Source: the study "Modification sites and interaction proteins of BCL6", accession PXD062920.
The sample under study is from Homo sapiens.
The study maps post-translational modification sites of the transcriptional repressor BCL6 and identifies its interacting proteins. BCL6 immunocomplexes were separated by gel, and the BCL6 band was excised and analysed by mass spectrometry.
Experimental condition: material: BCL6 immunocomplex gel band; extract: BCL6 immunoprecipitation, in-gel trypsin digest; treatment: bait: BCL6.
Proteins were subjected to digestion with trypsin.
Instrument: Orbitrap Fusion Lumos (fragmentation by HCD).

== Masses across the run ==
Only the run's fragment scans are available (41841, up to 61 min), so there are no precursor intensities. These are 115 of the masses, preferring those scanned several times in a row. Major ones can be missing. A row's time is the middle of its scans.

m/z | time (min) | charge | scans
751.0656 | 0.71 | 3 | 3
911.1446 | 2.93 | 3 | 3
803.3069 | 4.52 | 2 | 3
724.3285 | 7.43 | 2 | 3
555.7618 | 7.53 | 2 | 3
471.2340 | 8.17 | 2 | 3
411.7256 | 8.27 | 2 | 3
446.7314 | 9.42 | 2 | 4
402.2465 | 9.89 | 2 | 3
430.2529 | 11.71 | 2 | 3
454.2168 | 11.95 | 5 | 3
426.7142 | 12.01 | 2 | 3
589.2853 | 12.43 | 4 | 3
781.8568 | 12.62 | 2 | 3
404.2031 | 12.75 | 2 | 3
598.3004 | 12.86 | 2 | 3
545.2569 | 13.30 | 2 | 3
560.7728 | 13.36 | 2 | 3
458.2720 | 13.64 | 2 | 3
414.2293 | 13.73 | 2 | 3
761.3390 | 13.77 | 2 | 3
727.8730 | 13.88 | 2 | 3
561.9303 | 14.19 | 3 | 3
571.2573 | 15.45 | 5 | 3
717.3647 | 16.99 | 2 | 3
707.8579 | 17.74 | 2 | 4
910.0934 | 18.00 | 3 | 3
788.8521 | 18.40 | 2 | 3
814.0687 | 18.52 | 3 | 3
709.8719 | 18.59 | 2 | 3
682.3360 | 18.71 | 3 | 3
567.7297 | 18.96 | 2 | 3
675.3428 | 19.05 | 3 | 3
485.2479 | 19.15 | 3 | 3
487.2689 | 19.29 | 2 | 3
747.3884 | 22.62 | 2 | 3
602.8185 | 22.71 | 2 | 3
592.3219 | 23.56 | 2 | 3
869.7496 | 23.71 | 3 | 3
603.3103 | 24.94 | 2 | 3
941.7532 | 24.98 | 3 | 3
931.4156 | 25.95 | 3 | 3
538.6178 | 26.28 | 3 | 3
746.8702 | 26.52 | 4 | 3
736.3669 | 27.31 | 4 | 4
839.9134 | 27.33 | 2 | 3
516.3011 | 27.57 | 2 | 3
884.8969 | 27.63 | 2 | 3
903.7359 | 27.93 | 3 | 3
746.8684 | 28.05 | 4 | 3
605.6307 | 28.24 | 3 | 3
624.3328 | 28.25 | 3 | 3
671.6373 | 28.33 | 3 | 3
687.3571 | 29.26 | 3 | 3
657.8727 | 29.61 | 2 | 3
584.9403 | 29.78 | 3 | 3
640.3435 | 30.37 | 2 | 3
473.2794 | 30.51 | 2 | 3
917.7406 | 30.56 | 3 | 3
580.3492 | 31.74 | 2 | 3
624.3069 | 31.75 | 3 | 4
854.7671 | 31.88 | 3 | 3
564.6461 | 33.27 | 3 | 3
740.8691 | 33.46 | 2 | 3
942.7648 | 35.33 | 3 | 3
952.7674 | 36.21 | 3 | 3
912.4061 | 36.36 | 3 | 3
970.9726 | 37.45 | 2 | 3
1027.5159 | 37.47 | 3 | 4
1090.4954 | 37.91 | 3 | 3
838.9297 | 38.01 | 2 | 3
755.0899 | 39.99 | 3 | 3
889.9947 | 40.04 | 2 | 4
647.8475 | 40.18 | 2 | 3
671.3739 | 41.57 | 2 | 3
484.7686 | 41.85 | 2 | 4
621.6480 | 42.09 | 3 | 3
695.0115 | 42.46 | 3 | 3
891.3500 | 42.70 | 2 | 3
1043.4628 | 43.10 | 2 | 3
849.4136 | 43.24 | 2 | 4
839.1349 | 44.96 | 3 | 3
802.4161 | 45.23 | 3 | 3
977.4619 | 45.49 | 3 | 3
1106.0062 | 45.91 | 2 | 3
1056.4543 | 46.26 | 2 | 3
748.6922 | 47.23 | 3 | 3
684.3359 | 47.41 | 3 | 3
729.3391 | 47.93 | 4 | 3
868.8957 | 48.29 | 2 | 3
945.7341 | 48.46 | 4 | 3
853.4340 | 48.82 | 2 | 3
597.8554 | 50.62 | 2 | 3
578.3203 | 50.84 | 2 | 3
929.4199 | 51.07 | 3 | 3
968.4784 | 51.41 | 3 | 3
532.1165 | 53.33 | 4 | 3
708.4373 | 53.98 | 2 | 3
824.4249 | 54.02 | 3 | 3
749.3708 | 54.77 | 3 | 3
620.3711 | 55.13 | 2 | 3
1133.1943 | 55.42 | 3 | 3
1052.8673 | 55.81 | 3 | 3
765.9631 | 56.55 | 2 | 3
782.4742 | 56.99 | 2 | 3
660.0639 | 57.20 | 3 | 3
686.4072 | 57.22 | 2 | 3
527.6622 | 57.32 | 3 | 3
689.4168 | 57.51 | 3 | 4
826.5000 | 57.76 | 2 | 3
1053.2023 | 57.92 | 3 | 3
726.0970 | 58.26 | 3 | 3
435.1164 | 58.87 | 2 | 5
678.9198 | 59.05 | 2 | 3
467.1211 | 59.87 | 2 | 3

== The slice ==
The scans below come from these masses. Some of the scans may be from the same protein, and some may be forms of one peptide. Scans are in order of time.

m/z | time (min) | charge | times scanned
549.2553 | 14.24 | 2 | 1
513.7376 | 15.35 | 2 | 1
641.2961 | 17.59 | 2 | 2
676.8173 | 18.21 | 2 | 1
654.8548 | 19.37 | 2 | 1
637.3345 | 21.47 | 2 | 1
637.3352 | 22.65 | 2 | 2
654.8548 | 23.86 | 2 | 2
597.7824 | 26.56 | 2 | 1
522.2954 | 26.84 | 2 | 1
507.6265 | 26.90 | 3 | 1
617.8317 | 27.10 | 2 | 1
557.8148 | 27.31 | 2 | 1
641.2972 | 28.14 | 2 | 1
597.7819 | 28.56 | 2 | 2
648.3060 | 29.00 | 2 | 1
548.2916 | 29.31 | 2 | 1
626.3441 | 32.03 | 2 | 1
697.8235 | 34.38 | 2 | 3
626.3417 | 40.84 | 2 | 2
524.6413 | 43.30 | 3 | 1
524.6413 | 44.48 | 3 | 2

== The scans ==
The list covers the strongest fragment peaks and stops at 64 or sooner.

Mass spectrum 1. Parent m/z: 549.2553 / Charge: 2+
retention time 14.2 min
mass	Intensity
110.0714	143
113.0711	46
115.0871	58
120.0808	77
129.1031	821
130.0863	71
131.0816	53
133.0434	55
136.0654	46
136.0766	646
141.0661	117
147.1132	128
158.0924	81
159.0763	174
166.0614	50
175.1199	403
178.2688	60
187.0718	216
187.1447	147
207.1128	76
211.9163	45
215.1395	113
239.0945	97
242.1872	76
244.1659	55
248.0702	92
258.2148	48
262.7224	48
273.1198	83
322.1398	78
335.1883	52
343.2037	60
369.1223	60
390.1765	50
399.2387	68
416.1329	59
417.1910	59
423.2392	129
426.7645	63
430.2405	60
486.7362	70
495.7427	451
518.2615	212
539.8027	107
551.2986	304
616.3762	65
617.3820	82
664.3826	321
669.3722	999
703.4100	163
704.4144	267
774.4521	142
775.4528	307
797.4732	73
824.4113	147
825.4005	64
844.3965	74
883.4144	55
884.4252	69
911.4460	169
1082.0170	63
Assigned peaks: y1 +R at 175.1199 | y3 +FT at 423.2392 | y4 +Q at 551.2986 | y5 +I at 664.3826 | y6 +C[+57.0215] at 824.4113 | y7 +S at 911.4460 | b2 +AD at 187.0718 | y1-NH3 at 158.0924 | b4-H2O at 416.1329 | a2 at 159.0763 | F immonium at 120.0808 | C(cam) immonium at 133.0434
Leading candidate: ADSC[+57.0215]IQFTR (prob. 0.99)
Protein: B-cell lymphoma 6 protein (BCL6, P41182)

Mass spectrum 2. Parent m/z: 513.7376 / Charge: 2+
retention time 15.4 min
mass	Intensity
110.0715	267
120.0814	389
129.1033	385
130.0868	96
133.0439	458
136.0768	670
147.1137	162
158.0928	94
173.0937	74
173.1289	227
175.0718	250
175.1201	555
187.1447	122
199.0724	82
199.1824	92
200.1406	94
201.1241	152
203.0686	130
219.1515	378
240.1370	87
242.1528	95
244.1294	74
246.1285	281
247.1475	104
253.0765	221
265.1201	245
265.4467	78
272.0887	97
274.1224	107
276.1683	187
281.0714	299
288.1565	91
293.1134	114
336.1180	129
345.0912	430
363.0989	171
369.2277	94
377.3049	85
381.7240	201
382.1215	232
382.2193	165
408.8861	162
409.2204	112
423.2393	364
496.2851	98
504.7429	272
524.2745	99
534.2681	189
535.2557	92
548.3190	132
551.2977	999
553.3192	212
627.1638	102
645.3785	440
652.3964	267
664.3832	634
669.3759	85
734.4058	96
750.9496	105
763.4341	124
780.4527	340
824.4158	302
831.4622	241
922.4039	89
Against scan 1, the neutral mass is about 71.04 Da lighter. Recurring here: that scan's y1, y3, y4, y5 and y6.
Assigned peaks: y1 +R at 175.1201 | y2 +T at 276.1683 | y3 +F at 423.2393 | y4 +Q at 551.2977 | y5 +I at 664.3832 | y6 +C[+57.0215] at 824.4158 | b2 +DS at 203.0686 | b3 +C[+57.0215] at 363.0989 | y1-NH3 at 158.0928 | y4-NH3 at 534.2681 | b3-H2O at 345.0912 | a2 at 175.0718 | F immonium at 120.0814 | C(cam) immonium at 133.0439
Leading candidate: DSC[+57.0215]IQFTR (prob. 0.99)
Protein: B-cell lymphoma 6 protein (BCL6, P41182)

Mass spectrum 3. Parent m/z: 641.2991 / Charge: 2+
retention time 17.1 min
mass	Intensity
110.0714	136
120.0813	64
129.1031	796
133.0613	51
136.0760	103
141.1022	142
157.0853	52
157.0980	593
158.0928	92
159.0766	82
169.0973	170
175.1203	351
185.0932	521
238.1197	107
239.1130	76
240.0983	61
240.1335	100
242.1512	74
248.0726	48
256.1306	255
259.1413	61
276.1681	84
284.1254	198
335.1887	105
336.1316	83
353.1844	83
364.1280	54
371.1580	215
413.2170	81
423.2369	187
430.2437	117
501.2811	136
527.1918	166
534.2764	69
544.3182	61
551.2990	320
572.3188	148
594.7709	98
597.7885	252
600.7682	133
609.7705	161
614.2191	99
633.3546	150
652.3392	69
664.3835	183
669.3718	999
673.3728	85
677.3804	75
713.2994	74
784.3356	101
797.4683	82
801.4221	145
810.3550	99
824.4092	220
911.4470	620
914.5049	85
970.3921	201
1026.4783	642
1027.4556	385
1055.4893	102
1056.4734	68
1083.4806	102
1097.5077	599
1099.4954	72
Against scan 1, the neutral mass is about 184.09 Da heavier. Shared peaks include scan 1's y1, y3, y4, y5, y6 and y7. Moved by the same mass: that scan's b2 to 371.1580 (b4 here).
Assigned peaks: y1 +R at 175.1203 | y2 +T at 276.1681 | y3 +F at 423.2369 | y4 +Q at 551.2990 | y5 +I at 664.3835 | y6 +C[+57.0215] at 824.4092 | y7 +S at 911.4470 | y8 +D at 1026.4783 | y9 +A at 1097.5077 | y10++ +P at 597.7885 | b2 +SP at 185.0932 | b3 +A at 256.1306 | b4 +D at 371.1580 | y1-NH3 at 158.0928 | y2-NH3 at 259.1413 | y4-NH3 at 534.2764 | b3-H2O at 238.1197 | b7-H2O at 713.2994 | a2 at 157.0980 | int PA-CO at 141.1022 | int PA at 169.0973 | int IQ at 242.1512 | int SC[+57.0215] at 248.0726 | int PAD at 284.1254 | F immonium at 120.0813
Leading candidate: SPADSC[+57.0215]IQFTR (prob. 0.99)
Protein: B-cell lymphoma 6 protein (BCL6, P41182)

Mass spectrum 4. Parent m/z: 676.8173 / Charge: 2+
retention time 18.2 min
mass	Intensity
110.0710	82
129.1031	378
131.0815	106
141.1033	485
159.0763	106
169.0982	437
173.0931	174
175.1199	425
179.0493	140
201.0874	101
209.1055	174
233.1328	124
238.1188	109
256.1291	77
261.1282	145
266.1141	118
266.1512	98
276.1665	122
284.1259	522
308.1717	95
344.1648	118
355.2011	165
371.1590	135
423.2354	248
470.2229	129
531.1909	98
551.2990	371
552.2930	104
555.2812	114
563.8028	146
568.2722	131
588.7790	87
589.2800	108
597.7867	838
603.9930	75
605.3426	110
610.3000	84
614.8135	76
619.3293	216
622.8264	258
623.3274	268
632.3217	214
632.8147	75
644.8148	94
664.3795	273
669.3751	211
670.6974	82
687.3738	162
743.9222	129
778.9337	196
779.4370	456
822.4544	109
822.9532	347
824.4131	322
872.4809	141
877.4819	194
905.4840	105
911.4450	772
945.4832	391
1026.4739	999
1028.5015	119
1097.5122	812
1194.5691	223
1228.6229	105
Relative to scan 3, the neutral mass is about 71.04 Da heavier. The peaks in common include that scan's y3, y4, y5, y6, y7, y8, y9 and y10++. Moved by the same mass: that scan's b2 to 256.1291 (b3 here).
Assigned peaks: y1 +R at 175.1199 | y2 +T at 276.1665 | y3 +F at 423.2354 | y4 +Q at 551.2990 | y5 +I at 664.3795 | y6 +C[+57.0215] at 824.4131 | y7 +S at 911.4450 | y8 +D at 1026.4739 | y9 +A at 1097.5122 | y10 +P at 1194.5691 | y10++ at 597.7867 | b2 +AS at 159.0763 | b3 +P at 256.1291 | y10-H2O++ at 588.7790 | y10-NH3++ at 589.2800 | b3-H2O at 238.1188 | a2 at 131.0815 | int PA-CO at 141.1033 | int PA at 169.0982 | int PAD at 284.1259 | int SPAD at 371.1590 | int PADSC[+57.0215] at 531.1909
Leading candidate: ASPADSC[+57.0215]IQFTR (prob. 0.99)
Protein: B-cell lymphoma 6 protein (BCL6, P41182)

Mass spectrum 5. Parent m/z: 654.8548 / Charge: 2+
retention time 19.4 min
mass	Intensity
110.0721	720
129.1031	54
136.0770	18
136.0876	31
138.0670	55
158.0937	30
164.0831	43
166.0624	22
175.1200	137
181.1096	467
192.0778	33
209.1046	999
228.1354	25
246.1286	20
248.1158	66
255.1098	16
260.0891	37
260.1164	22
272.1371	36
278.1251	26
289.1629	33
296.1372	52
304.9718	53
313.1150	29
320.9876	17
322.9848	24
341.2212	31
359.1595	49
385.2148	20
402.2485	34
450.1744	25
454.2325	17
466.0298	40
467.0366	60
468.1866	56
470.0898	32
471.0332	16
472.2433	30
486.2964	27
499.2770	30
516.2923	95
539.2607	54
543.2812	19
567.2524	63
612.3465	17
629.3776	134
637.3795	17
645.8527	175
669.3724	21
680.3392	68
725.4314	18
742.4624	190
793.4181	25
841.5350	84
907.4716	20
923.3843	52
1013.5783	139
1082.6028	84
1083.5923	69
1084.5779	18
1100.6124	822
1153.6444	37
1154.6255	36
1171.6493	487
Assigned peaks: y1 +R at 175.1200 | y2 +N at 289.1629 | y3 +L at 402.2485 | y4 +N at 516.2923 | y5 +L at 629.3776 | y6 +L at 742.4624 | y7 +V at 841.5350 | y8 +D[+57.0215] at 1013.5783 | y9 +S at 1100.6124 | y10 +A at 1171.6493 | b2 +HA at 209.1046 | b3 +S at 296.1372 | b4 +D[+57.0215] at 468.1866 | b5 +V at 567.2524 | b6 +L at 680.3392 | b7 +L at 793.4181 | b8 +N at 907.4716 | y1-NH3 at 158.0937 | y2-NH3 at 272.1371 | y5-NH3 at 612.3465 | y6-NH3 at 725.4314 | y9-H2O at 1082.6028 | y9-NH3 at 1083.5923 | y10-H2O at 1153.6444 | y10-NH3 at 1154.6255 | b3-H2O at 278.1251 | b4-H2O at 450.1744 | a2 at 181.1096 | a5 at 539.2607 | parent-H2O++ at 645.8527 | int LN at 228.1354 | int SD[+57.0215] at 260.0891 | int LLN at 341.2212 | int SD[+57.0215]V at 359.1595 | int SD[+57.0215]VL at 472.2433 | H immonium at 110.0721
Leading candidate: HASD[+57.0215]VLLNLNR (prob. 0.90)
Protein: B-cell lymphoma 6 protein (BCL6, P41182)

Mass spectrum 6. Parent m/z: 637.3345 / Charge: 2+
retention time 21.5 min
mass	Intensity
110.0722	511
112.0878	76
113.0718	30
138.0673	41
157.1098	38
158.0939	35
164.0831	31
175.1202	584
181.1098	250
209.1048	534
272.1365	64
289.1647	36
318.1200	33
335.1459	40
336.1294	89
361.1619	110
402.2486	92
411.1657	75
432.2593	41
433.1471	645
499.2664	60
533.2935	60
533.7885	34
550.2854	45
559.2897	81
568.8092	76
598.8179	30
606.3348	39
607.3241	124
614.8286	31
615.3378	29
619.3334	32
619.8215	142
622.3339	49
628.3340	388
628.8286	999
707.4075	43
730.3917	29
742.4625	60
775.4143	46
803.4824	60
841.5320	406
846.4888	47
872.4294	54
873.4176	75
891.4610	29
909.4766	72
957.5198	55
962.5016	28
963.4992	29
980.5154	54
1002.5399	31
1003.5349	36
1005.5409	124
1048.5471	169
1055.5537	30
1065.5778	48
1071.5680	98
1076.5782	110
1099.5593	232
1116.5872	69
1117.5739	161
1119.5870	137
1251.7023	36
Relative to scan 5, this peptide measures about 35.04 Da lighter. Recurring here: scan 5's b2, y1, y2, y3, y6 and y7. Shifted by that mass: that scan's b4 to 433.1471, b8 to 872.4294, y9 to 1065.5778.
Assigned peaks: y1 +R at 175.1202 | y2 +N at 289.1647 | y3 +L at 402.2486 | y6 +LLN at 742.4625 | y7 +V at 841.5320 | y9 +SD[+21.9819] at 1065.5778 | y9++ at 533.2935 | y10++ +A at 568.8092 | b2 +HA at 209.1048 | b4 +SD[+21.9819] at 433.1471 | b8 at 872.4294 | b10 +LN at 1099.5593 | b10++ at 550.2854 | y1-H2O at 157.1098 | y1-NH3 at 158.0939 | y2-NH3 at 272.1365 | y4-NH3 at 499.2664 | y9-NH3 at 1048.5471 | y10-NH3 at 1119.5870 | a2 at 181.1098 | a10 at 1071.5680 | parent-H2O++ at 628.3340 | parent-NH3++ at 628.8286 | H immonium at 110.0722 | R-NH3 immonium at 112.0878
Leading candidate: HASDVLLNLNR and a sodium ion in place of a proton (+21.982 Da), position not fixed by the fragments (prob. 0.90)
Protein: B-cell lymphoma 6 protein (BCL6, P41182)

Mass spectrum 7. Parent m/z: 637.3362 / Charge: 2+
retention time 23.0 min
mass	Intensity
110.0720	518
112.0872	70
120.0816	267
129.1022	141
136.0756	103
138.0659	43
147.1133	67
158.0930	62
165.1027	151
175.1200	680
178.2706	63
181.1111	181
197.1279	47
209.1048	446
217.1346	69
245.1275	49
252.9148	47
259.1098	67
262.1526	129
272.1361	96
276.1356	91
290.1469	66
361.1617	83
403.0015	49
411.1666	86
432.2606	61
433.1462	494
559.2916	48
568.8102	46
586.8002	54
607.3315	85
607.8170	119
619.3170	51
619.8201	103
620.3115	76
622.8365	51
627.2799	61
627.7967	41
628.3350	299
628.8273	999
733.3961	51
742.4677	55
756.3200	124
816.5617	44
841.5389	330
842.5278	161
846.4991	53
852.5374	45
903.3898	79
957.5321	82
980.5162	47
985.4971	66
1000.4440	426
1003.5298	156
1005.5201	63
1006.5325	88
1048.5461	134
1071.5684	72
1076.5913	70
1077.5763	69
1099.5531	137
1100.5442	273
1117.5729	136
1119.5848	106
The same precursor as scan 6, but 2 min later. Recurring here: that scan's b2, b4, b10, y1, y6, y7 and y10++.
Assigned peaks: y1 +R at 175.1200 | y6 at 742.4677 | y7 +V at 841.5389 | y10++ +ASD[+21.9819] at 568.8102 | b2 +HA at 209.1048 | b4 +SD[+21.9819] at 433.1462 | b9 at 985.4971 | b10 +N at 1099.5531 | y1-NH3 at 158.0930 | y2-NH3 at 272.1361 | y9-NH3 at 1048.5461 | y10-NH3 at 1119.5848 | b6-H2O at 627.2799 | a2 at 181.1111 | a10 at 1071.5684 | parent-H2O++ at 628.3350 | parent-NH3++ at 628.8273 | H immonium at 110.0720 | R-NH3 immonium at 112.0872
Leading candidate: HASDVLLNLNR with a sodium ion in place of a proton (+21.982 Da); the site is not settled (prob. 0.90)
Protein: B-cell lymphoma 6 protein (BCL6, P41182)

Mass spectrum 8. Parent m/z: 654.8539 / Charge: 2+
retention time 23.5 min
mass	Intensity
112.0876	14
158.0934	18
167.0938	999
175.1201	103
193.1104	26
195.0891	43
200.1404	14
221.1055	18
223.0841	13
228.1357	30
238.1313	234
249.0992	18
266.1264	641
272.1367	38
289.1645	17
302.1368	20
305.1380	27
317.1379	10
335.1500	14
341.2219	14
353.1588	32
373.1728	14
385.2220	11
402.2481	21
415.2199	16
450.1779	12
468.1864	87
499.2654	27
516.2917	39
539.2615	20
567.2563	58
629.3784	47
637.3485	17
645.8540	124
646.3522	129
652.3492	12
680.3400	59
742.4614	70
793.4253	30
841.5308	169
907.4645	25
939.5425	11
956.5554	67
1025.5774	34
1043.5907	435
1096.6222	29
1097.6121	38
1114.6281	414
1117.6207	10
The same precursor as scan 5, but 4 min later. A modification may sit on another residue here, which would move the fragments between the two sites. Shared peaks include scan 5's b8, y1, y2, y3, y4, y5, y6 and y7.
Assigned peaks: y1 +R at 175.1201 | y2 +N at 289.1645 | y3 +L at 402.2481 | y4 +N at 516.2917 | y5 +L at 629.3784 | y6 +L at 742.4614 | y7 +V at 841.5308 | y8 +D at 956.5554 | y9 +S at 1043.5907 | y10 +A at 1114.6281 | b2 +H[+57.0215]A at 266.1264 | b3 +S at 353.1588 | b4 +D at 468.1864 | b5 +V at 567.2563 | b6 +L at 680.3400 | b7 +L at 793.4253 | b8 +N at 907.4645 | y1-NH3 at 158.0934 | y2-NH3 at 272.1367 | y3-NH3 at 385.2220 | y4-NH3 at 499.2654 | y9-H2O at 1025.5774 | y10-H2O at 1096.6222 | b3-H2O at 335.1500 | b4-H2O at 450.1779 | a1 at 167.0938 | a2 at 238.1313 | a5 at 539.2615 | a6 at 652.3492 | parent-H2O++ at 645.8540 | int LN-CO at 200.1404 | int LN at 228.1357 | int SDV at 302.1368 | int LLN at 341.2219 | int ASDV at 373.1728 | int SDVL at 415.2199 | R-NH3 immonium at 112.0876 | parent-H2O++ isotope at 646.3522
Leading candidate: H[+57.0215]ASDVLLNLNR (prob. 0.75); or [+57.0215]-HASDVLLNLNR (prob. 0.15)
The doubt is over which residue is modified.
Protein: B-cell lymphoma 6 protein (BCL6, P41182)

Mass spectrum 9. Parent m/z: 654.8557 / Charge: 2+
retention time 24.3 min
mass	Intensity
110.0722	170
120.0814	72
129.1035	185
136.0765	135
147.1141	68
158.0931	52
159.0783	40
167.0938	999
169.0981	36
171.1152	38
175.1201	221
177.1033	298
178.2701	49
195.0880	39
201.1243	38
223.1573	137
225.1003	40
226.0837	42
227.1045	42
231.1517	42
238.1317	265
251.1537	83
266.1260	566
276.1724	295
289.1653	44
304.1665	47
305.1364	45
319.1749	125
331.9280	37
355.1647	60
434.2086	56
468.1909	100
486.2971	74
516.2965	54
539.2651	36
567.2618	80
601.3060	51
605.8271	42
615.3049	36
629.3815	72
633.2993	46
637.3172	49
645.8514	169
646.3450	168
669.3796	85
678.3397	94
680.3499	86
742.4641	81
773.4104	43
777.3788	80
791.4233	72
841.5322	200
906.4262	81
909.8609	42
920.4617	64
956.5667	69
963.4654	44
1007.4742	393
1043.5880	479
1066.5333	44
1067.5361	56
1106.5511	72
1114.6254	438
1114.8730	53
The same precursor as scan 5, but 5 min later. A modification may sit on another residue here, which would move the fragments between the two sites. Recurring here: scan 5's b5, b6, y1, y2, y4, y5, y6 and y7.
Assigned peaks: y1 +R at 175.1201 | y2 +N at 289.1653 | y4 +NL at 516.2965 | y5 +L at 629.3815 | y6 +L at 742.4641 | y7 +V at 841.5322 | y8 +D at 956.5667 | y9 +S at 1043.5880 | y10 +A at 1114.6254 | b2 +H[+57.0215]A at 266.1260 | b4 +SD at 468.1909 | b5 +V at 567.2618 | b6 +L at 680.3499 | y1-NH3 at 158.0931 | a1 at 167.0938 | a2 at 238.1317 | a5 at 539.2651 | parent-H2O++ at 645.8514 | parent-NH3++ at 646.3450 | int AS at 159.0783 | H immonium at 110.0722
Leading candidate: H[+57.0215]ASDVLLNLNR (prob. 0.75); or [+57.0215]-HASDVLLNLNR (prob. 0.15)
The doubt is over which residue is modified.
Protein: B-cell lymphoma 6 protein (BCL6, P41182)

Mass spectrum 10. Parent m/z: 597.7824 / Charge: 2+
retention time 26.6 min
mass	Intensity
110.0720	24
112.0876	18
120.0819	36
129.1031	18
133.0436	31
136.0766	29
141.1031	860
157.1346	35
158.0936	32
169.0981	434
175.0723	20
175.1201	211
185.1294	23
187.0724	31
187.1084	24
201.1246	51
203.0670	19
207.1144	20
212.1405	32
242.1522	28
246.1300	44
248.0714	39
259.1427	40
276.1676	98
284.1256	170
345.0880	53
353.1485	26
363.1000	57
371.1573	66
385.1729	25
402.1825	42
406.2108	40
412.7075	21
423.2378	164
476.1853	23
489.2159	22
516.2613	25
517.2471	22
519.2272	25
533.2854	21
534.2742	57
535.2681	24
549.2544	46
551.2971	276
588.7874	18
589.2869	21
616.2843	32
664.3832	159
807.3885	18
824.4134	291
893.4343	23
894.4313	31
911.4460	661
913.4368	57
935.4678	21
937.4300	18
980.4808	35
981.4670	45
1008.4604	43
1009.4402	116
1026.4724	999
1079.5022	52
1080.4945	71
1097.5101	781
Relative to scan 3, this peptide measures about 87.03 Da lighter. Shared peaks include scan 3's y2, y3, y4, y5, y6, y7, y8 and y9. Moved by the same mass: scan 3's b3 to 169.0981 (b2 here), b4 to 284.1256 (b3 here).
Assigned peaks: y1 +R at 175.1201 | y2 +T at 276.1676 | y3 +F at 423.2378 | y4 +Q at 551.2971 | y5 +I at 664.3832 | y6 +C[+57.0215] at 824.4134 | y6++ at 412.7075 | y7 +S at 911.4460 | y8 +D at 1026.4724 | y9 +A at 1097.5101 | y9++ at 549.2544 | b2 +PA at 169.0981 | b3 +D at 284.1256 | b4 +S at 371.1573 | y1-NH3 at 158.0936 | y2-NH3 at 259.1427 | y3-NH3 at 406.2108 | y4-H2O at 533.2854 | y4-NH3 at 534.2742 | y6-NH3 at 807.3885 | y7-H2O at 893.4343 | y8-H2O at 1008.4604 | y8-NH3 at 1009.4402 | y9-H2O at 1079.5022 | b4-H2O at 353.1485 | a2 at 141.1031 | int DS-CO at 175.0723 | int AD at 187.0724 | int DS at 203.0670 | int IQ at 242.1522 | int SC[+57.0215] at 248.0714 | int DSC[+57.0215]-H2O at 345.0880 | int DSC[+57.0215] at 363.1000 | int C[+57.0215]IQ at 402.1825 | int DSC[+57.0215]I at 476.1853 | int SC[+57.0215]IQ at 489.2159 | R-NH3 immonium at 112.0876 | F immonium at 120.0819 | C(cam) immonium at 133.0436
Leading candidate: PADSC[+57.0215]IQFTR (prob. 0.99)
Protein: B-cell lymphoma 6 protein (BCL6, P41182)

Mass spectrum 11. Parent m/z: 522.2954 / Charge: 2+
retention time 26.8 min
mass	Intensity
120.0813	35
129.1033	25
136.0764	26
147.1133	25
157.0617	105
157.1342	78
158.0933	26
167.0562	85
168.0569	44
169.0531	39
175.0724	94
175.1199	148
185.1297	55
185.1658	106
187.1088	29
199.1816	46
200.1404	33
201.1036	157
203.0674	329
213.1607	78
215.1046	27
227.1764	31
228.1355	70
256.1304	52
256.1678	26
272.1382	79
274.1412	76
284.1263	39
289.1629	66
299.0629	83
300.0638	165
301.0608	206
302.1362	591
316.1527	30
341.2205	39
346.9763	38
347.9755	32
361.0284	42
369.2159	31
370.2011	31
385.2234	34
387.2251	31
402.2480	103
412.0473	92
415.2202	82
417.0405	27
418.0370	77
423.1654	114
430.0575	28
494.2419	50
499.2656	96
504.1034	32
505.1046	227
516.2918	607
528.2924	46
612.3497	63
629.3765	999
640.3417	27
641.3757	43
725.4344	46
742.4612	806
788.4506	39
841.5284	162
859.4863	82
Relative to scan 5, this peptide measures about 265.12 Da lighter. The peaks in common include that scan's y1, y2, y3, y4, y5, y6 and y7. Moved by the same mass: scan 5's b4 to 203.0674 (b2 here), b5 to 302.1362 (b3 here), b6 to 415.2202 (b4 here).
Assigned peaks: y1 +R at 175.1199 | y2 +N at 289.1629 | y3 +L at 402.2480 | y4 +N at 516.2918 | y5 +L at 629.3765 | y6 +L at 742.4612 | y7 +V at 841.5284 | b2 +SD at 203.0674 | b3 +V at 302.1362 | b4 +L at 415.2202 | y1-NH3 at 158.0933 | y2-NH3 at 272.1382 | y3-NH3 at 385.2234 | y4-NH3 at 499.2656 | y5-NH3 at 612.3497 | y6-NH3 at 725.4344 | b3-H2O at 284.1263 | a2 at 175.0724 | a3 at 274.1412 | a4 at 387.2251 | int VL-CO at 185.1658 | int DV-CO at 187.1088 | int LL-CO at 199.1816 | int LN-CO at 200.1404 | int VL at 213.1607 | int DV at 215.1046 | int LL at 227.1764 | int LN at 228.1355 | int LLN at 341.2205
Leading candidate: SDVLLNLNR (prob. 0.99)
Protein: B-cell lymphoma 6 protein (BCL6, P41182)

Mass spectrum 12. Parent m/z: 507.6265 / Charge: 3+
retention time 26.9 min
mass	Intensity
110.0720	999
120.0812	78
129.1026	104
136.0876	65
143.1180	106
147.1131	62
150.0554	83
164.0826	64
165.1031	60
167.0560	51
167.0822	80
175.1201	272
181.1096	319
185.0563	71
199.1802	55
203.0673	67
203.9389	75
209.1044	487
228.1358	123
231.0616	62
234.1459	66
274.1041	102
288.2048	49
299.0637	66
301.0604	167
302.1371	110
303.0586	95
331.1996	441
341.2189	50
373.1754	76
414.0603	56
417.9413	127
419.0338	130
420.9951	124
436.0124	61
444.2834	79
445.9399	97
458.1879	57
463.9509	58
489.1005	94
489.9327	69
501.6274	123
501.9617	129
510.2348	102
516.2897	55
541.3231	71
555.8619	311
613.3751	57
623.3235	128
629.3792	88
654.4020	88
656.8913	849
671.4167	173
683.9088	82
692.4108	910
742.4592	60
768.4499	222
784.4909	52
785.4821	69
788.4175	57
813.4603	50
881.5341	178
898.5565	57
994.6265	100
Relative to scan 7, the neutral mass is about 247.20 Da heavier. Recurring here: that scan's b2 and y1. Shifted by that mass, divided by the ion's charge: scan 7's y10++ to 692.4108 (y12++ here).
Assigned peaks: y1 +R at 175.1201 | y2 +L at 288.2048 | y6 at 785.4821 | y7 +L at 898.5565 | y9++ +VL at 555.8619 | y10++ +D at 613.3751 | y11++ +S at 656.8913 | y12++ +A at 692.4108 | b2 +HA at 209.1044 | b5 +SDV at 510.2348 | b6 +L at 623.3235 | y4-NH3 at 541.3231 | y5-NH3 at 654.4020 | y6-NH3 at 768.4499 | y7-NH3 at 881.5341 | y8-NH3 at 994.6265 | a2 at 181.1096 | parent-H2O+++ at 501.6274 | int SD-H2O at 185.0563 | int SD at 203.0673 | int LN at 228.1358 | int ASD at 274.1041 | int SDV at 302.1371 | int LLN at 341.2189 | int ASDV at 373.1754 | H immonium at 110.0720 | parent-H2O+++ isotope at 501.9617
Leading candidate: HASDVLLNLNRLR (prob. 0.99)
Protein: B-cell lymphoma 6 protein (BCL6, P41182)

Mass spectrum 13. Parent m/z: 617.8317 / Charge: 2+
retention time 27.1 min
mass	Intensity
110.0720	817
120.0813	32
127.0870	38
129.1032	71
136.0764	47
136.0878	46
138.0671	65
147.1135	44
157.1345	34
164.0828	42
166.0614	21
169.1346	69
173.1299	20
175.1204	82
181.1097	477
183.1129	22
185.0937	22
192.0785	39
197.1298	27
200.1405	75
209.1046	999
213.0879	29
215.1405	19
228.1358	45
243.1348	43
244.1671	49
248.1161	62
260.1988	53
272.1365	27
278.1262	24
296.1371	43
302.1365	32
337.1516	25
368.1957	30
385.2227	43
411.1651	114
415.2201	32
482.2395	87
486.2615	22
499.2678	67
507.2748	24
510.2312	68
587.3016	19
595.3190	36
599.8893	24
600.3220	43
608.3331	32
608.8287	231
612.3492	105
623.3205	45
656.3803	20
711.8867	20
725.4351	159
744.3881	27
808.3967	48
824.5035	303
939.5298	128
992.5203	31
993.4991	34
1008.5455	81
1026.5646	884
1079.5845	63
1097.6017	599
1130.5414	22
Relative to scan 5, this peptide measures about 74.05 Da lighter. Recurring here: that scan's b2, b3 and y1. Moved by the same mass: scan 5's y8 to 939.5298, y9 to 1026.5646, y10 to 1097.6017.
Assigned peaks: y1 +R at 175.1204 | y2 +N[-17.0265] at 272.1365 | y3 +L at 385.2227 | y4 +N at 499.2678 | y5 +L at 612.3492 | y6 +L at 725.4351 | y7 +V at 824.5035 | y8 +D at 939.5298 | y9 +S at 1026.5646 | y10 +A at 1097.6017 | b2 +HA at 209.1046 | b3 +S at 296.1371 | b4 +D at 411.1651 | b5 +V at 510.2312 | b6 +L at 623.3205 | y3-NH3 at 368.1957 | y4-NH3 at 482.2395 | y5-NH3 at 595.3190 | y9-H2O at 1008.5455 | y10-H2O at 1079.5845 | b3-H2O at 278.1262 | a2 at 181.1097 | parent-H2O++ at 608.8287 | int LN-CO at 200.1405 | int LN at 228.1358 | int SDV at 302.1365 | int SDVL at 415.2201 | H immonium at 110.0720
Leading candidate: HASDVLLNLN[-17.0265]R (prob. 0.70)
Protein: B-cell lymphoma 6 protein (BCL6, P41182), if the peptide is right

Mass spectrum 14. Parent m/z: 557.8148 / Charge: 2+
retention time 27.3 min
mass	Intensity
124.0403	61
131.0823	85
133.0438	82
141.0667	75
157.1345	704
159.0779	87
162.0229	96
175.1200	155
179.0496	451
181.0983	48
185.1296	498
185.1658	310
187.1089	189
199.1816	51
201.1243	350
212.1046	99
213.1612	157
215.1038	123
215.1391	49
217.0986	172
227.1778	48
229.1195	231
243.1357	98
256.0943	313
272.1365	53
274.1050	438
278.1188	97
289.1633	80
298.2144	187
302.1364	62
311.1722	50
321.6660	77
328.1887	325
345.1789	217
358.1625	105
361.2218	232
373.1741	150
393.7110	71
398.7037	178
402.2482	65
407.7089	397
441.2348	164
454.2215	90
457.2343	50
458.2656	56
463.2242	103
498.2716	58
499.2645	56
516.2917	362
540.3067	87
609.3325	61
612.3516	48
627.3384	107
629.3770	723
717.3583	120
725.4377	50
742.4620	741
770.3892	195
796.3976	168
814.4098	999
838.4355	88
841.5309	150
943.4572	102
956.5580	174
Against scan 11, the neutral mass is about 71.04 Da heavier. The peaks in common include that scan's y1, y2, y3, y4, y5, y6 and y7. Moved by the same mass: scan 11's b2 to 274.1050 (b3 here), b3 to 373.1741 (b4 here).
Assigned peaks: y1 +R at 175.1200 | y2 +N at 289.1633 | y3 +L at 402.2482 | y4 +N at 516.2917 | y5 +L at 629.3770 | y6 +L at 742.4620 | y7 +V at 841.5309 | y8 +D at 956.5580 | b2 +AS at 159.0779 | b3 +D at 274.1050 | b4 +V at 373.1741 | y2-NH3 at 272.1365 | y4-NH3 at 499.2645 | y5-NH3 at 612.3516 | y6-NH3 at 725.4377 | b2-H2O at 141.0667 | b3-H2O at 256.0943 | a2 at 131.0823 | a4 at 345.1789 | int SDV at 302.1364 | int DVL at 328.1887
Leading candidate: ASDVLLNLNR (prob. 0.99)
Protein: B-cell lymphoma 6 protein (BCL6, P41182)

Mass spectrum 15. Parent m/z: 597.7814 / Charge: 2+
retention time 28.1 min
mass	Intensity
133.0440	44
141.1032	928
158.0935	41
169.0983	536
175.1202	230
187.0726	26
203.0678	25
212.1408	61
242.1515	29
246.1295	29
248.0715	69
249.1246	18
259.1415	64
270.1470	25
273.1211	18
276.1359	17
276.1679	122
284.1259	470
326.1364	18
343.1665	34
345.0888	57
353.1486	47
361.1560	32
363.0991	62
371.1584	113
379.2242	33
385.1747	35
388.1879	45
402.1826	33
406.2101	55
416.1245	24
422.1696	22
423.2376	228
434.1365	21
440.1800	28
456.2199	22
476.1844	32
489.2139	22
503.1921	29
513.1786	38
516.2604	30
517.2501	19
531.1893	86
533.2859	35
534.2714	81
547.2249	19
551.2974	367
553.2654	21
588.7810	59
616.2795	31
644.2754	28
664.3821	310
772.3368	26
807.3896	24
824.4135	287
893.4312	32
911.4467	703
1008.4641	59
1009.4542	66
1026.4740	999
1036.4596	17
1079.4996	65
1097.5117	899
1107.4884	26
The same precursor as scan 10, but 2 min later. Shared peaks include that scan's y2, y3, y4, y5, y6, y7, y8 and y9.
Assigned peaks: y1 +R at 175.1202 | y2 +T at 276.1679 | y3 +F at 423.2376 | y4 +Q at 551.2974 | y5 +I at 664.3821 | y6 +C[+57.0215] at 824.4135 | y7 +S at 911.4467 | y8 +D at 1026.4740 | y9 +A at 1097.5117 | b2 +PA at 169.0983 | b3 +D at 284.1259 | b4 +S at 371.1584 | b5 +C[+57.0215] at 531.1893 | b6 +I at 644.2754 | b7 +Q at 772.3368 | y1-NH3 at 158.0935 | y2-NH3 at 259.1415 | y3-NH3 at 406.2101 | y4-H2O at 533.2859 | y4-NH3 at 534.2714 | y6-NH3 at 807.3896 | y7-H2O at 893.4312 | y8-H2O at 1008.4641 | y8-NH3 at 1009.4542 | y9-H2O at 1079.4996 | b4-H2O at 353.1486 | b5-H2O at 513.1786 | a2 at 141.1032 | a5 at 503.1921 | a6 at 616.2795 | parent-H2O++ at 588.7810 | int AD at 187.0726 | int DS at 203.0678 | int IQ at 242.1515 | int SC[+57.0215] at 248.0715 | int FT at 249.1246 | int QF at 276.1359 | int DSC[+57.0215]-H2O at 345.0888 | int SC[+57.0215]I at 361.1560 | int DSC[+57.0215] at 363.0991 | int C[+57.0215]IQ at 402.1826 | int ADSC[+57.0215] at 434.1365 | int DSC[+57.0215]I at 476.1844 | int SC[+57.0215]IQ at 489.2139 | C(cam) immonium at 133.0440
Leading candidate: PADSC[+57.0215]IQFTR (prob. 0.99)
Protein: B-cell lymphoma 6 protein (BCL6, P41182)

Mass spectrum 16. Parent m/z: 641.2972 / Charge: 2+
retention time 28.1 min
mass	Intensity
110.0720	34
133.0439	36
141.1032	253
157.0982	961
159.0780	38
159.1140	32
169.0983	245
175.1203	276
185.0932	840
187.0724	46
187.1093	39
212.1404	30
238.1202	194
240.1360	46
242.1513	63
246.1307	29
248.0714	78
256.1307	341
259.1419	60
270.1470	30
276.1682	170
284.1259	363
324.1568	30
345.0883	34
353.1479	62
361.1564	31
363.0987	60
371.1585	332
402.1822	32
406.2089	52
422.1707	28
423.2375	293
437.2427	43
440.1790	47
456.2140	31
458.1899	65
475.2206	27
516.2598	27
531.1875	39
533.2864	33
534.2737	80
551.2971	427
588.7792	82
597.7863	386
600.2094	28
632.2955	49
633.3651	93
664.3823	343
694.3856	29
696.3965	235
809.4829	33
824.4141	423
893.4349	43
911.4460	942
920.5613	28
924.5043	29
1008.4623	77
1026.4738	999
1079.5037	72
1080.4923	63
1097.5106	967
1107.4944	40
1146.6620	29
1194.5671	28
The same precursor as scan 3, but 11 min later. Shared peaks include that scan's y3, y4, y5, y6, y7, y8, y9 and y10++.
Assigned peaks: y1 +R at 175.1203 | y2 +T at 276.1682 | y3 +F at 423.2375 | y4 +Q at 551.2971 | y5 +I at 664.3823 | y6 +C[+57.0215] at 824.4141 | y7 +S at 911.4460 | y8 +D at 1026.4738 | y9 +A at 1097.5106 | y10 +P at 1194.5671 | y10++ at 597.7863 | b2 +SP at 185.0932 | b3 +A at 256.1307 | b4 +D at 371.1585 | b5 +S at 458.1899 | b10 at 1107.4944 | y2-NH3 at 259.1419 | y3-NH3 at 406.2089 | y4-H2O at 533.2864 | y4-NH3 at 534.2737 | y7-H2O at 893.4349 | y8-H2O at 1008.4623 | y9-H2O at 1079.5037 | y9-NH3 at 1080.4923 | y10-H2O++ at 588.7792 | b3-H2O at 238.1202 | b4-H2O at 353.1479 | b5-H2O at 440.1790 | b6-H2O at 600.2094 | a2 at 157.0982 | parent-H2O++ at 632.2955 | int PA-CO at 141.1032 | int AD-CO at 159.0780 | int PA at 169.0983 | int AD at 187.0724 | int IQ at 242.1513 | int SC[+57.0215] at 248.0714 | int PAD at 284.1259 | int DSC[+57.0215]-H2O at 345.0883 | int SC[+57.0215]I at 361.1564 | int DSC[+57.0215] at 363.0987 | int C[+57.0215]IQ at 402.1822 | int PADSC[+57.0215] at 531.1875 | C(cam) immonium at 133.0439
Leading candidate: SPADSC[+57.0215]IQFTR (prob. 0.99)
Protein: B-cell lymphoma 6 protein (BCL6, P41182)

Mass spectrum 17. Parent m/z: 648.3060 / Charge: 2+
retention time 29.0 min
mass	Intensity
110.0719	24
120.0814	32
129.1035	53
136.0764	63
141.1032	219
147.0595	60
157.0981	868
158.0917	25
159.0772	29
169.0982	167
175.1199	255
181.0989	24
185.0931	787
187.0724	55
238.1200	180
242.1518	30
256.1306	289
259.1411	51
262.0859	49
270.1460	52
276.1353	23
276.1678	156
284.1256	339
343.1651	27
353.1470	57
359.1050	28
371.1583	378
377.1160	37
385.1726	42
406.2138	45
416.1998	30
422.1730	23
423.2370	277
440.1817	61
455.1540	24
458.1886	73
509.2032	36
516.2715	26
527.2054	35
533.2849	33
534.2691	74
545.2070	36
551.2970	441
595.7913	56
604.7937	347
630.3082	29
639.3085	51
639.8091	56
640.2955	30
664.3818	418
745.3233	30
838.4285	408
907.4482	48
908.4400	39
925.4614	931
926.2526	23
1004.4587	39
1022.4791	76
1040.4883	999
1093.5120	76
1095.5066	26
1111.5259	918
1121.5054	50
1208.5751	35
Assigned peaks: y1 +R at 175.1199 | y2 +T at 276.1678 | y3 +F at 423.2370 | y4 +Q at 551.2970 | y5 +I at 664.3818 | y8 +ASC at 925.4614 | y9 +D at 1040.4883 | b2 +AS at 159.0772 | b3 +P at 256.1306 | b4 +D at 371.1583 | b8 at 745.3233 | b11 +QFT at 1121.5054 | y1-NH3 at 158.0917 | y2-NH3 at 259.1411 | y3-NH3 at 406.2138 | y4-H2O at 533.2849 | y4-NH3 at 534.2691 | y8-H2O at 907.4482 | y8-NH3 at 908.4400 | y9-H2O at 1022.4791 | b3-H2O at 238.1200 | b4-H2O at 353.1470 | a4 at 343.1651 | a11 at 1093.5120 | parent-H2O++ at 639.3085 | int SP-CO at 157.0981 | int SP at 185.0931 | int DA at 187.0724 | int IQ at 242.1518 | int ASC at 262.0859 | int QF at 276.1353 | int PDA at 284.1256 | int DASC at 377.1160 | F immonium at 120.0814 | parent-H2O++ isotope at 639.8091
Leading candidate: ASPDASCIQFTR (prob. 0.70)

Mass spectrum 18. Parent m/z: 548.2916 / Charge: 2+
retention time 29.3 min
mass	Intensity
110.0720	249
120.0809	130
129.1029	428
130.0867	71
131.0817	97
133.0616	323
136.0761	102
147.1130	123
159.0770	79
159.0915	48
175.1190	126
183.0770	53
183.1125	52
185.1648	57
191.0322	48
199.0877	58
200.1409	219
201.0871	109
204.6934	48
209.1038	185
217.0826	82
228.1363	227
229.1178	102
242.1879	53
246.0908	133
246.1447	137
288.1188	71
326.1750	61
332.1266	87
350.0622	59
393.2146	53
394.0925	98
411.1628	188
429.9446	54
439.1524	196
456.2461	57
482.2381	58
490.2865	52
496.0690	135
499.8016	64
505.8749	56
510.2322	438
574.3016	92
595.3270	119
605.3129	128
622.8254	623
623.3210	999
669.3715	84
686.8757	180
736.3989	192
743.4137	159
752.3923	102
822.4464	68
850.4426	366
Relative to scan 12, this peptide measures about 425.29 Da lighter. Shared peaks include that scan's b2, b5 and b6.
Assigned peaks: y1 +N at 133.0616 | y2 +L at 246.1447 | b2 +HA at 209.1038 | b4 +SD at 411.1628 | b5 +V at 510.2322 | b6 +L at 623.3210 | b7 +L at 736.3989 | b8 +N at 850.4426 | y2-H2O at 228.1363 | y2-NH3 at 229.1178 | y4-NH3 at 456.2461 | a5 at 482.2381 | a8 at 822.4464 | int AS-CO at 131.0817 | int AS at 159.0770 | H immonium at 110.0720
Leading candidate: HASDVLLNLN (prob. 0.99)
Protein: B-cell lymphoma 6 protein (BCL6, P41182)

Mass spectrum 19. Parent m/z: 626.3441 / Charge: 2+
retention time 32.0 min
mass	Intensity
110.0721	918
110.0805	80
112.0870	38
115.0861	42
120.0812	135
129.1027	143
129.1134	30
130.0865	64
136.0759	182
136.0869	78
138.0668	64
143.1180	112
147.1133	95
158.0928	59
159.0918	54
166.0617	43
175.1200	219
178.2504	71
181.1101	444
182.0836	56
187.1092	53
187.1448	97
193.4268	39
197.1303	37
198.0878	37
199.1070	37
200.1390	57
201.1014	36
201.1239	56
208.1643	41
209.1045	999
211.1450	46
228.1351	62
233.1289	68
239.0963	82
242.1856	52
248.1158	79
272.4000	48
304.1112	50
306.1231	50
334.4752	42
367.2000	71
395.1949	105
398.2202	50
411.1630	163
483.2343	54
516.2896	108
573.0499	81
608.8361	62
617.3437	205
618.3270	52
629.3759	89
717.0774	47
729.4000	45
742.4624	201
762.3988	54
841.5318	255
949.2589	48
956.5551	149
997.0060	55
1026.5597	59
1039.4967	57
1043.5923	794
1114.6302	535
Against scan 5, this peptide measures about 57.02 Da lighter. The peaks in common include that scan's b2, y1, y4, y5, y6 and y7. Moved by the same mass: that scan's b4 to 411.1630, y8 to 956.5551, y9 to 1043.5923, y10 to 1114.6302.
Assigned peaks: y1 +R at 175.1200 | y4 +NLN at 516.2896 | y5 +L at 629.3759 | y6 +L at 742.4624 | y7 +V at 841.5318 | y8 +D at 956.5551 | y9 +S at 1043.5923 | y10 +A at 1114.6302 | b2 +HA at 209.1045 | b4 +SD at 411.1630 | y1-NH3 at 158.0928 | y9-NH3 at 1026.5597 | a2 at 181.1101 | parent-H2O++ at 617.3437 | int LN-CO at 200.1390 | int LN at 228.1351 | H immonium at 110.0721 | R-NH3 immonium at 112.0870 | R immonium at 129.1134
Leading candidate: HASDVLLNLNR (prob. 0.99)
Protein: B-cell lymphoma 6 protein (BCL6, P41182)

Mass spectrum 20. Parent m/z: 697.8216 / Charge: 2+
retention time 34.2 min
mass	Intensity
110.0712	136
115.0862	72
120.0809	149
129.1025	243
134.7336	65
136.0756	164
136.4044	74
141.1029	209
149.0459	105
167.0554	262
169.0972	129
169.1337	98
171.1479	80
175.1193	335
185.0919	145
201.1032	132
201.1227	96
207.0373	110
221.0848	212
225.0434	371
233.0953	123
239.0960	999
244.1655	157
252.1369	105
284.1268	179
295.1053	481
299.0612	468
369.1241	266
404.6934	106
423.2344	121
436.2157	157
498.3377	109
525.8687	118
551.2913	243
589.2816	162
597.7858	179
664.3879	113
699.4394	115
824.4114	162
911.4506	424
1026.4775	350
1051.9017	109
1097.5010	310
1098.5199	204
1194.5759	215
Against scan 4, the neutral mass is about 42.01 Da heavier. Shared peaks include that scan's y4, y5, y6, y7, y8, y9, y10 and y10++.
Assigned peaks: y1 +R at 175.1193 | y3 +FT at 423.2344 | y4 +Q at 551.2913 | y5 +I at 664.3879 | y6 +C[+57.0215] at 824.4114 | y7 +S at 911.4506 | y8 +D at 1026.4775 | y9 +A at 1097.5010 | y10 +P at 1194.5759 | y10++ at 597.7858 | int PAD at 284.1268 | F immonium at 120.0809
Leading candidate: [+42.0106]-ASPADSC[+57.0215]IQFTR (prob. 0.99)
Protein: B-cell lymphoma 6 protein (BCL6, P41182)

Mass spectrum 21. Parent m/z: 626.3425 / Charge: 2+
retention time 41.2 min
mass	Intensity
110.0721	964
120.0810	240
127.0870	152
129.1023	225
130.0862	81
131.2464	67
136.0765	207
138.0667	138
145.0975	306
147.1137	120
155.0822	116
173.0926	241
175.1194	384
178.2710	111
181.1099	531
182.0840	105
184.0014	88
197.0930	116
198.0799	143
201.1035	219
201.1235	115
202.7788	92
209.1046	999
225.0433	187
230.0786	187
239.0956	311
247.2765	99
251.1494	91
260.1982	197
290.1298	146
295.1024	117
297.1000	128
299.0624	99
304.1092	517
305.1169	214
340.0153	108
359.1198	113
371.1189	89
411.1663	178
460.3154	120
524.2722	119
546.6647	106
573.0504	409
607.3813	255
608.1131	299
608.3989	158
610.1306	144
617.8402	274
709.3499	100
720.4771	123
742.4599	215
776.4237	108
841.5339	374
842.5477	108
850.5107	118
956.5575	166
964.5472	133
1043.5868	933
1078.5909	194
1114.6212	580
The same precursor as scan 19, but 9 min later. The peaks in common include that scan's b2, b4, y1, y6, y7, y8, y9 and y10.
Assigned peaks: y1 +R at 175.1194 | y6 at 742.4599 | y7 +V at 841.5339 | y8 +D at 956.5575 | y9 +S at 1043.5868 | y10 +A at 1114.6212 | b2 +HA at 209.1046 | b4 +SD at 411.1663 | a2 at 181.1099 | parent-NH3++ at 617.8402 | H immonium at 110.0721
Leading candidate: HASDVLLNLNR (prob. 0.99)
Protein: B-cell lymphoma 6 protein (BCL6, P41182)

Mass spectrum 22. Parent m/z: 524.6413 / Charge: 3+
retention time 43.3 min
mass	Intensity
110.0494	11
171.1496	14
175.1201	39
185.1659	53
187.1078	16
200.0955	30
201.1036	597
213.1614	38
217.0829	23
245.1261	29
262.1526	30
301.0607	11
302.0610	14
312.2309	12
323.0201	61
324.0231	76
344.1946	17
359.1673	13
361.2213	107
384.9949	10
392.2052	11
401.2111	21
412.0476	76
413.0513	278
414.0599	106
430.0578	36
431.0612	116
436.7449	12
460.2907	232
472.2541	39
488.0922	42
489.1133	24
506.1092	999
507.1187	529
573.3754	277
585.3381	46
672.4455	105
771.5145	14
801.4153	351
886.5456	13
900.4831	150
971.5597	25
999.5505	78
Assigned peaks: y1 +R at 175.1201 | y2 +S at 262.1526 | y3 +V at 361.2213 | y4 +V at 460.2907 | y5 +I at 573.3754 | y6 +V at 672.4455 | y7 +V at 771.5145 | y8 +D at 886.5456 | b3 +SRD at 359.1673 | b4 +I at 472.2541 | b5 +L at 585.3381 | b7 +TD at 801.4153 | b7++ at 401.2111 | b8 +V at 900.4831 | b9 +V at 999.5505 | y2-NH3 at 245.1261 | y3-NH3 at 344.1946 | b7-H2O++ at 392.2052 | a9 at 971.5597 | int VVI at 312.2309
Leading candidate: SRDILTDVVIVVSR (prob. 0.99)
Protein: B-cell lymphoma 6 protein (BCL6, P41182)

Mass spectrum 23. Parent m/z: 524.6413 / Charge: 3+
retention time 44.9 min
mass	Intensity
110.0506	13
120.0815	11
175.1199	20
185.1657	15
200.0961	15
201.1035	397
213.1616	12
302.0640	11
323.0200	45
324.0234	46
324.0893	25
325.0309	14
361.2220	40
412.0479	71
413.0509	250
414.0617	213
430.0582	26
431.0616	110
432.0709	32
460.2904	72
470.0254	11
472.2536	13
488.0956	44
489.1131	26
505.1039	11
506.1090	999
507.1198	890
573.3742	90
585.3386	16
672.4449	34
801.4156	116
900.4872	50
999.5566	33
Same precursor as scan 22, but 2 min later. Shared peaks include that scan's b7, b8, b9, y1, y3, y4, y5 and y6.
Assigned peaks: y1 +R at 175.1199 | y3 +VS at 361.2220 | y4 +V at 460.2904 | y5 +I at 573.3742 | y6 +V at 672.4449 | b4 at 472.2536 | b5 +L at 585.3386 | b7 +TD at 801.4156 | b8 +V at 900.4872 | b9 +V at 999.5566
Leading candidate: SRDILTDVVIVVSR (prob. 0.90)
Protein: B-cell lymphoma 6 protein (BCL6, P41182)

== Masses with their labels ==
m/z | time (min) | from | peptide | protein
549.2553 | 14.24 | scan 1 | ADSC[+57.0215]IQFTR | BCL6
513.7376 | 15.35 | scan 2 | DSC[+57.0215]IQFTR | BCL6
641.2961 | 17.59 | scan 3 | SPADSC[+57.0215]IQFTR | BCL6
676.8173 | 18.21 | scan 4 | ASPADSC[+57.0215]IQFTR | BCL6
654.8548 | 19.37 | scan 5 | HASD[+57.0215]VLLNLNR | BCL6
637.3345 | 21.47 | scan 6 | HASDVLLNLNR, carrying a sodium ion in place of a proton (+21.982 Da) at an undetermined site | BCL6
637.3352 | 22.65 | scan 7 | HASDVLLNLNR, carrying a sodium ion in place of a proton (+21.982 Da) at an undetermined site | BCL6
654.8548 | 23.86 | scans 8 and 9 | H[+57.0215]ASDVLLNLNR (site uncertain) | BCL6
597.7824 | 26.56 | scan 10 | PADSC[+57.0215]IQFTR | BCL6
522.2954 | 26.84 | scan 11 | SDVLLNLNR | BCL6
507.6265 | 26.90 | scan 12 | HASDVLLNLNRLR | BCL6
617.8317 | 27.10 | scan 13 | HASDVLLNLN[-17.0265]R (uncertain) | BCL6, if the peptide is right
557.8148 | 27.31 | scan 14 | ASDVLLNLNR | BCL6
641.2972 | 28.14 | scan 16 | SPADSC[+57.0215]IQFTR | BCL6
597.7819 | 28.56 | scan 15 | PADSC[+57.0215]IQFTR | BCL6
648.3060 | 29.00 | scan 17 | ASPDASCIQFTR (uncertain) | -
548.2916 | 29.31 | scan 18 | HASDVLLNLN | BCL6
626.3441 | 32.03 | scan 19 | HASDVLLNLNR | BCL6
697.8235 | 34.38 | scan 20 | [+42.0106]-ASPADSC[+57.0215]IQFTR | BCL6
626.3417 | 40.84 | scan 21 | HASDVLLNLNR | BCL6
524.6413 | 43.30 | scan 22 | SRDILTDVVIVVSR | BCL6
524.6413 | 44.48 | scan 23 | SRDILTDVVIVVSR | BCL6

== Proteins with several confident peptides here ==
- Scans 1, 2, 3, 4, 5, 6, 7, 8, 9, 10, 11, 12, 14, 15, 16, 18, 19, 20, 21, 22 and 23: 11 peptides of B-cell lymphoma 6 protein (BCL6, P41182). These scans cover residues 2-40 of its 706 residues. Scan 13 may belong here too.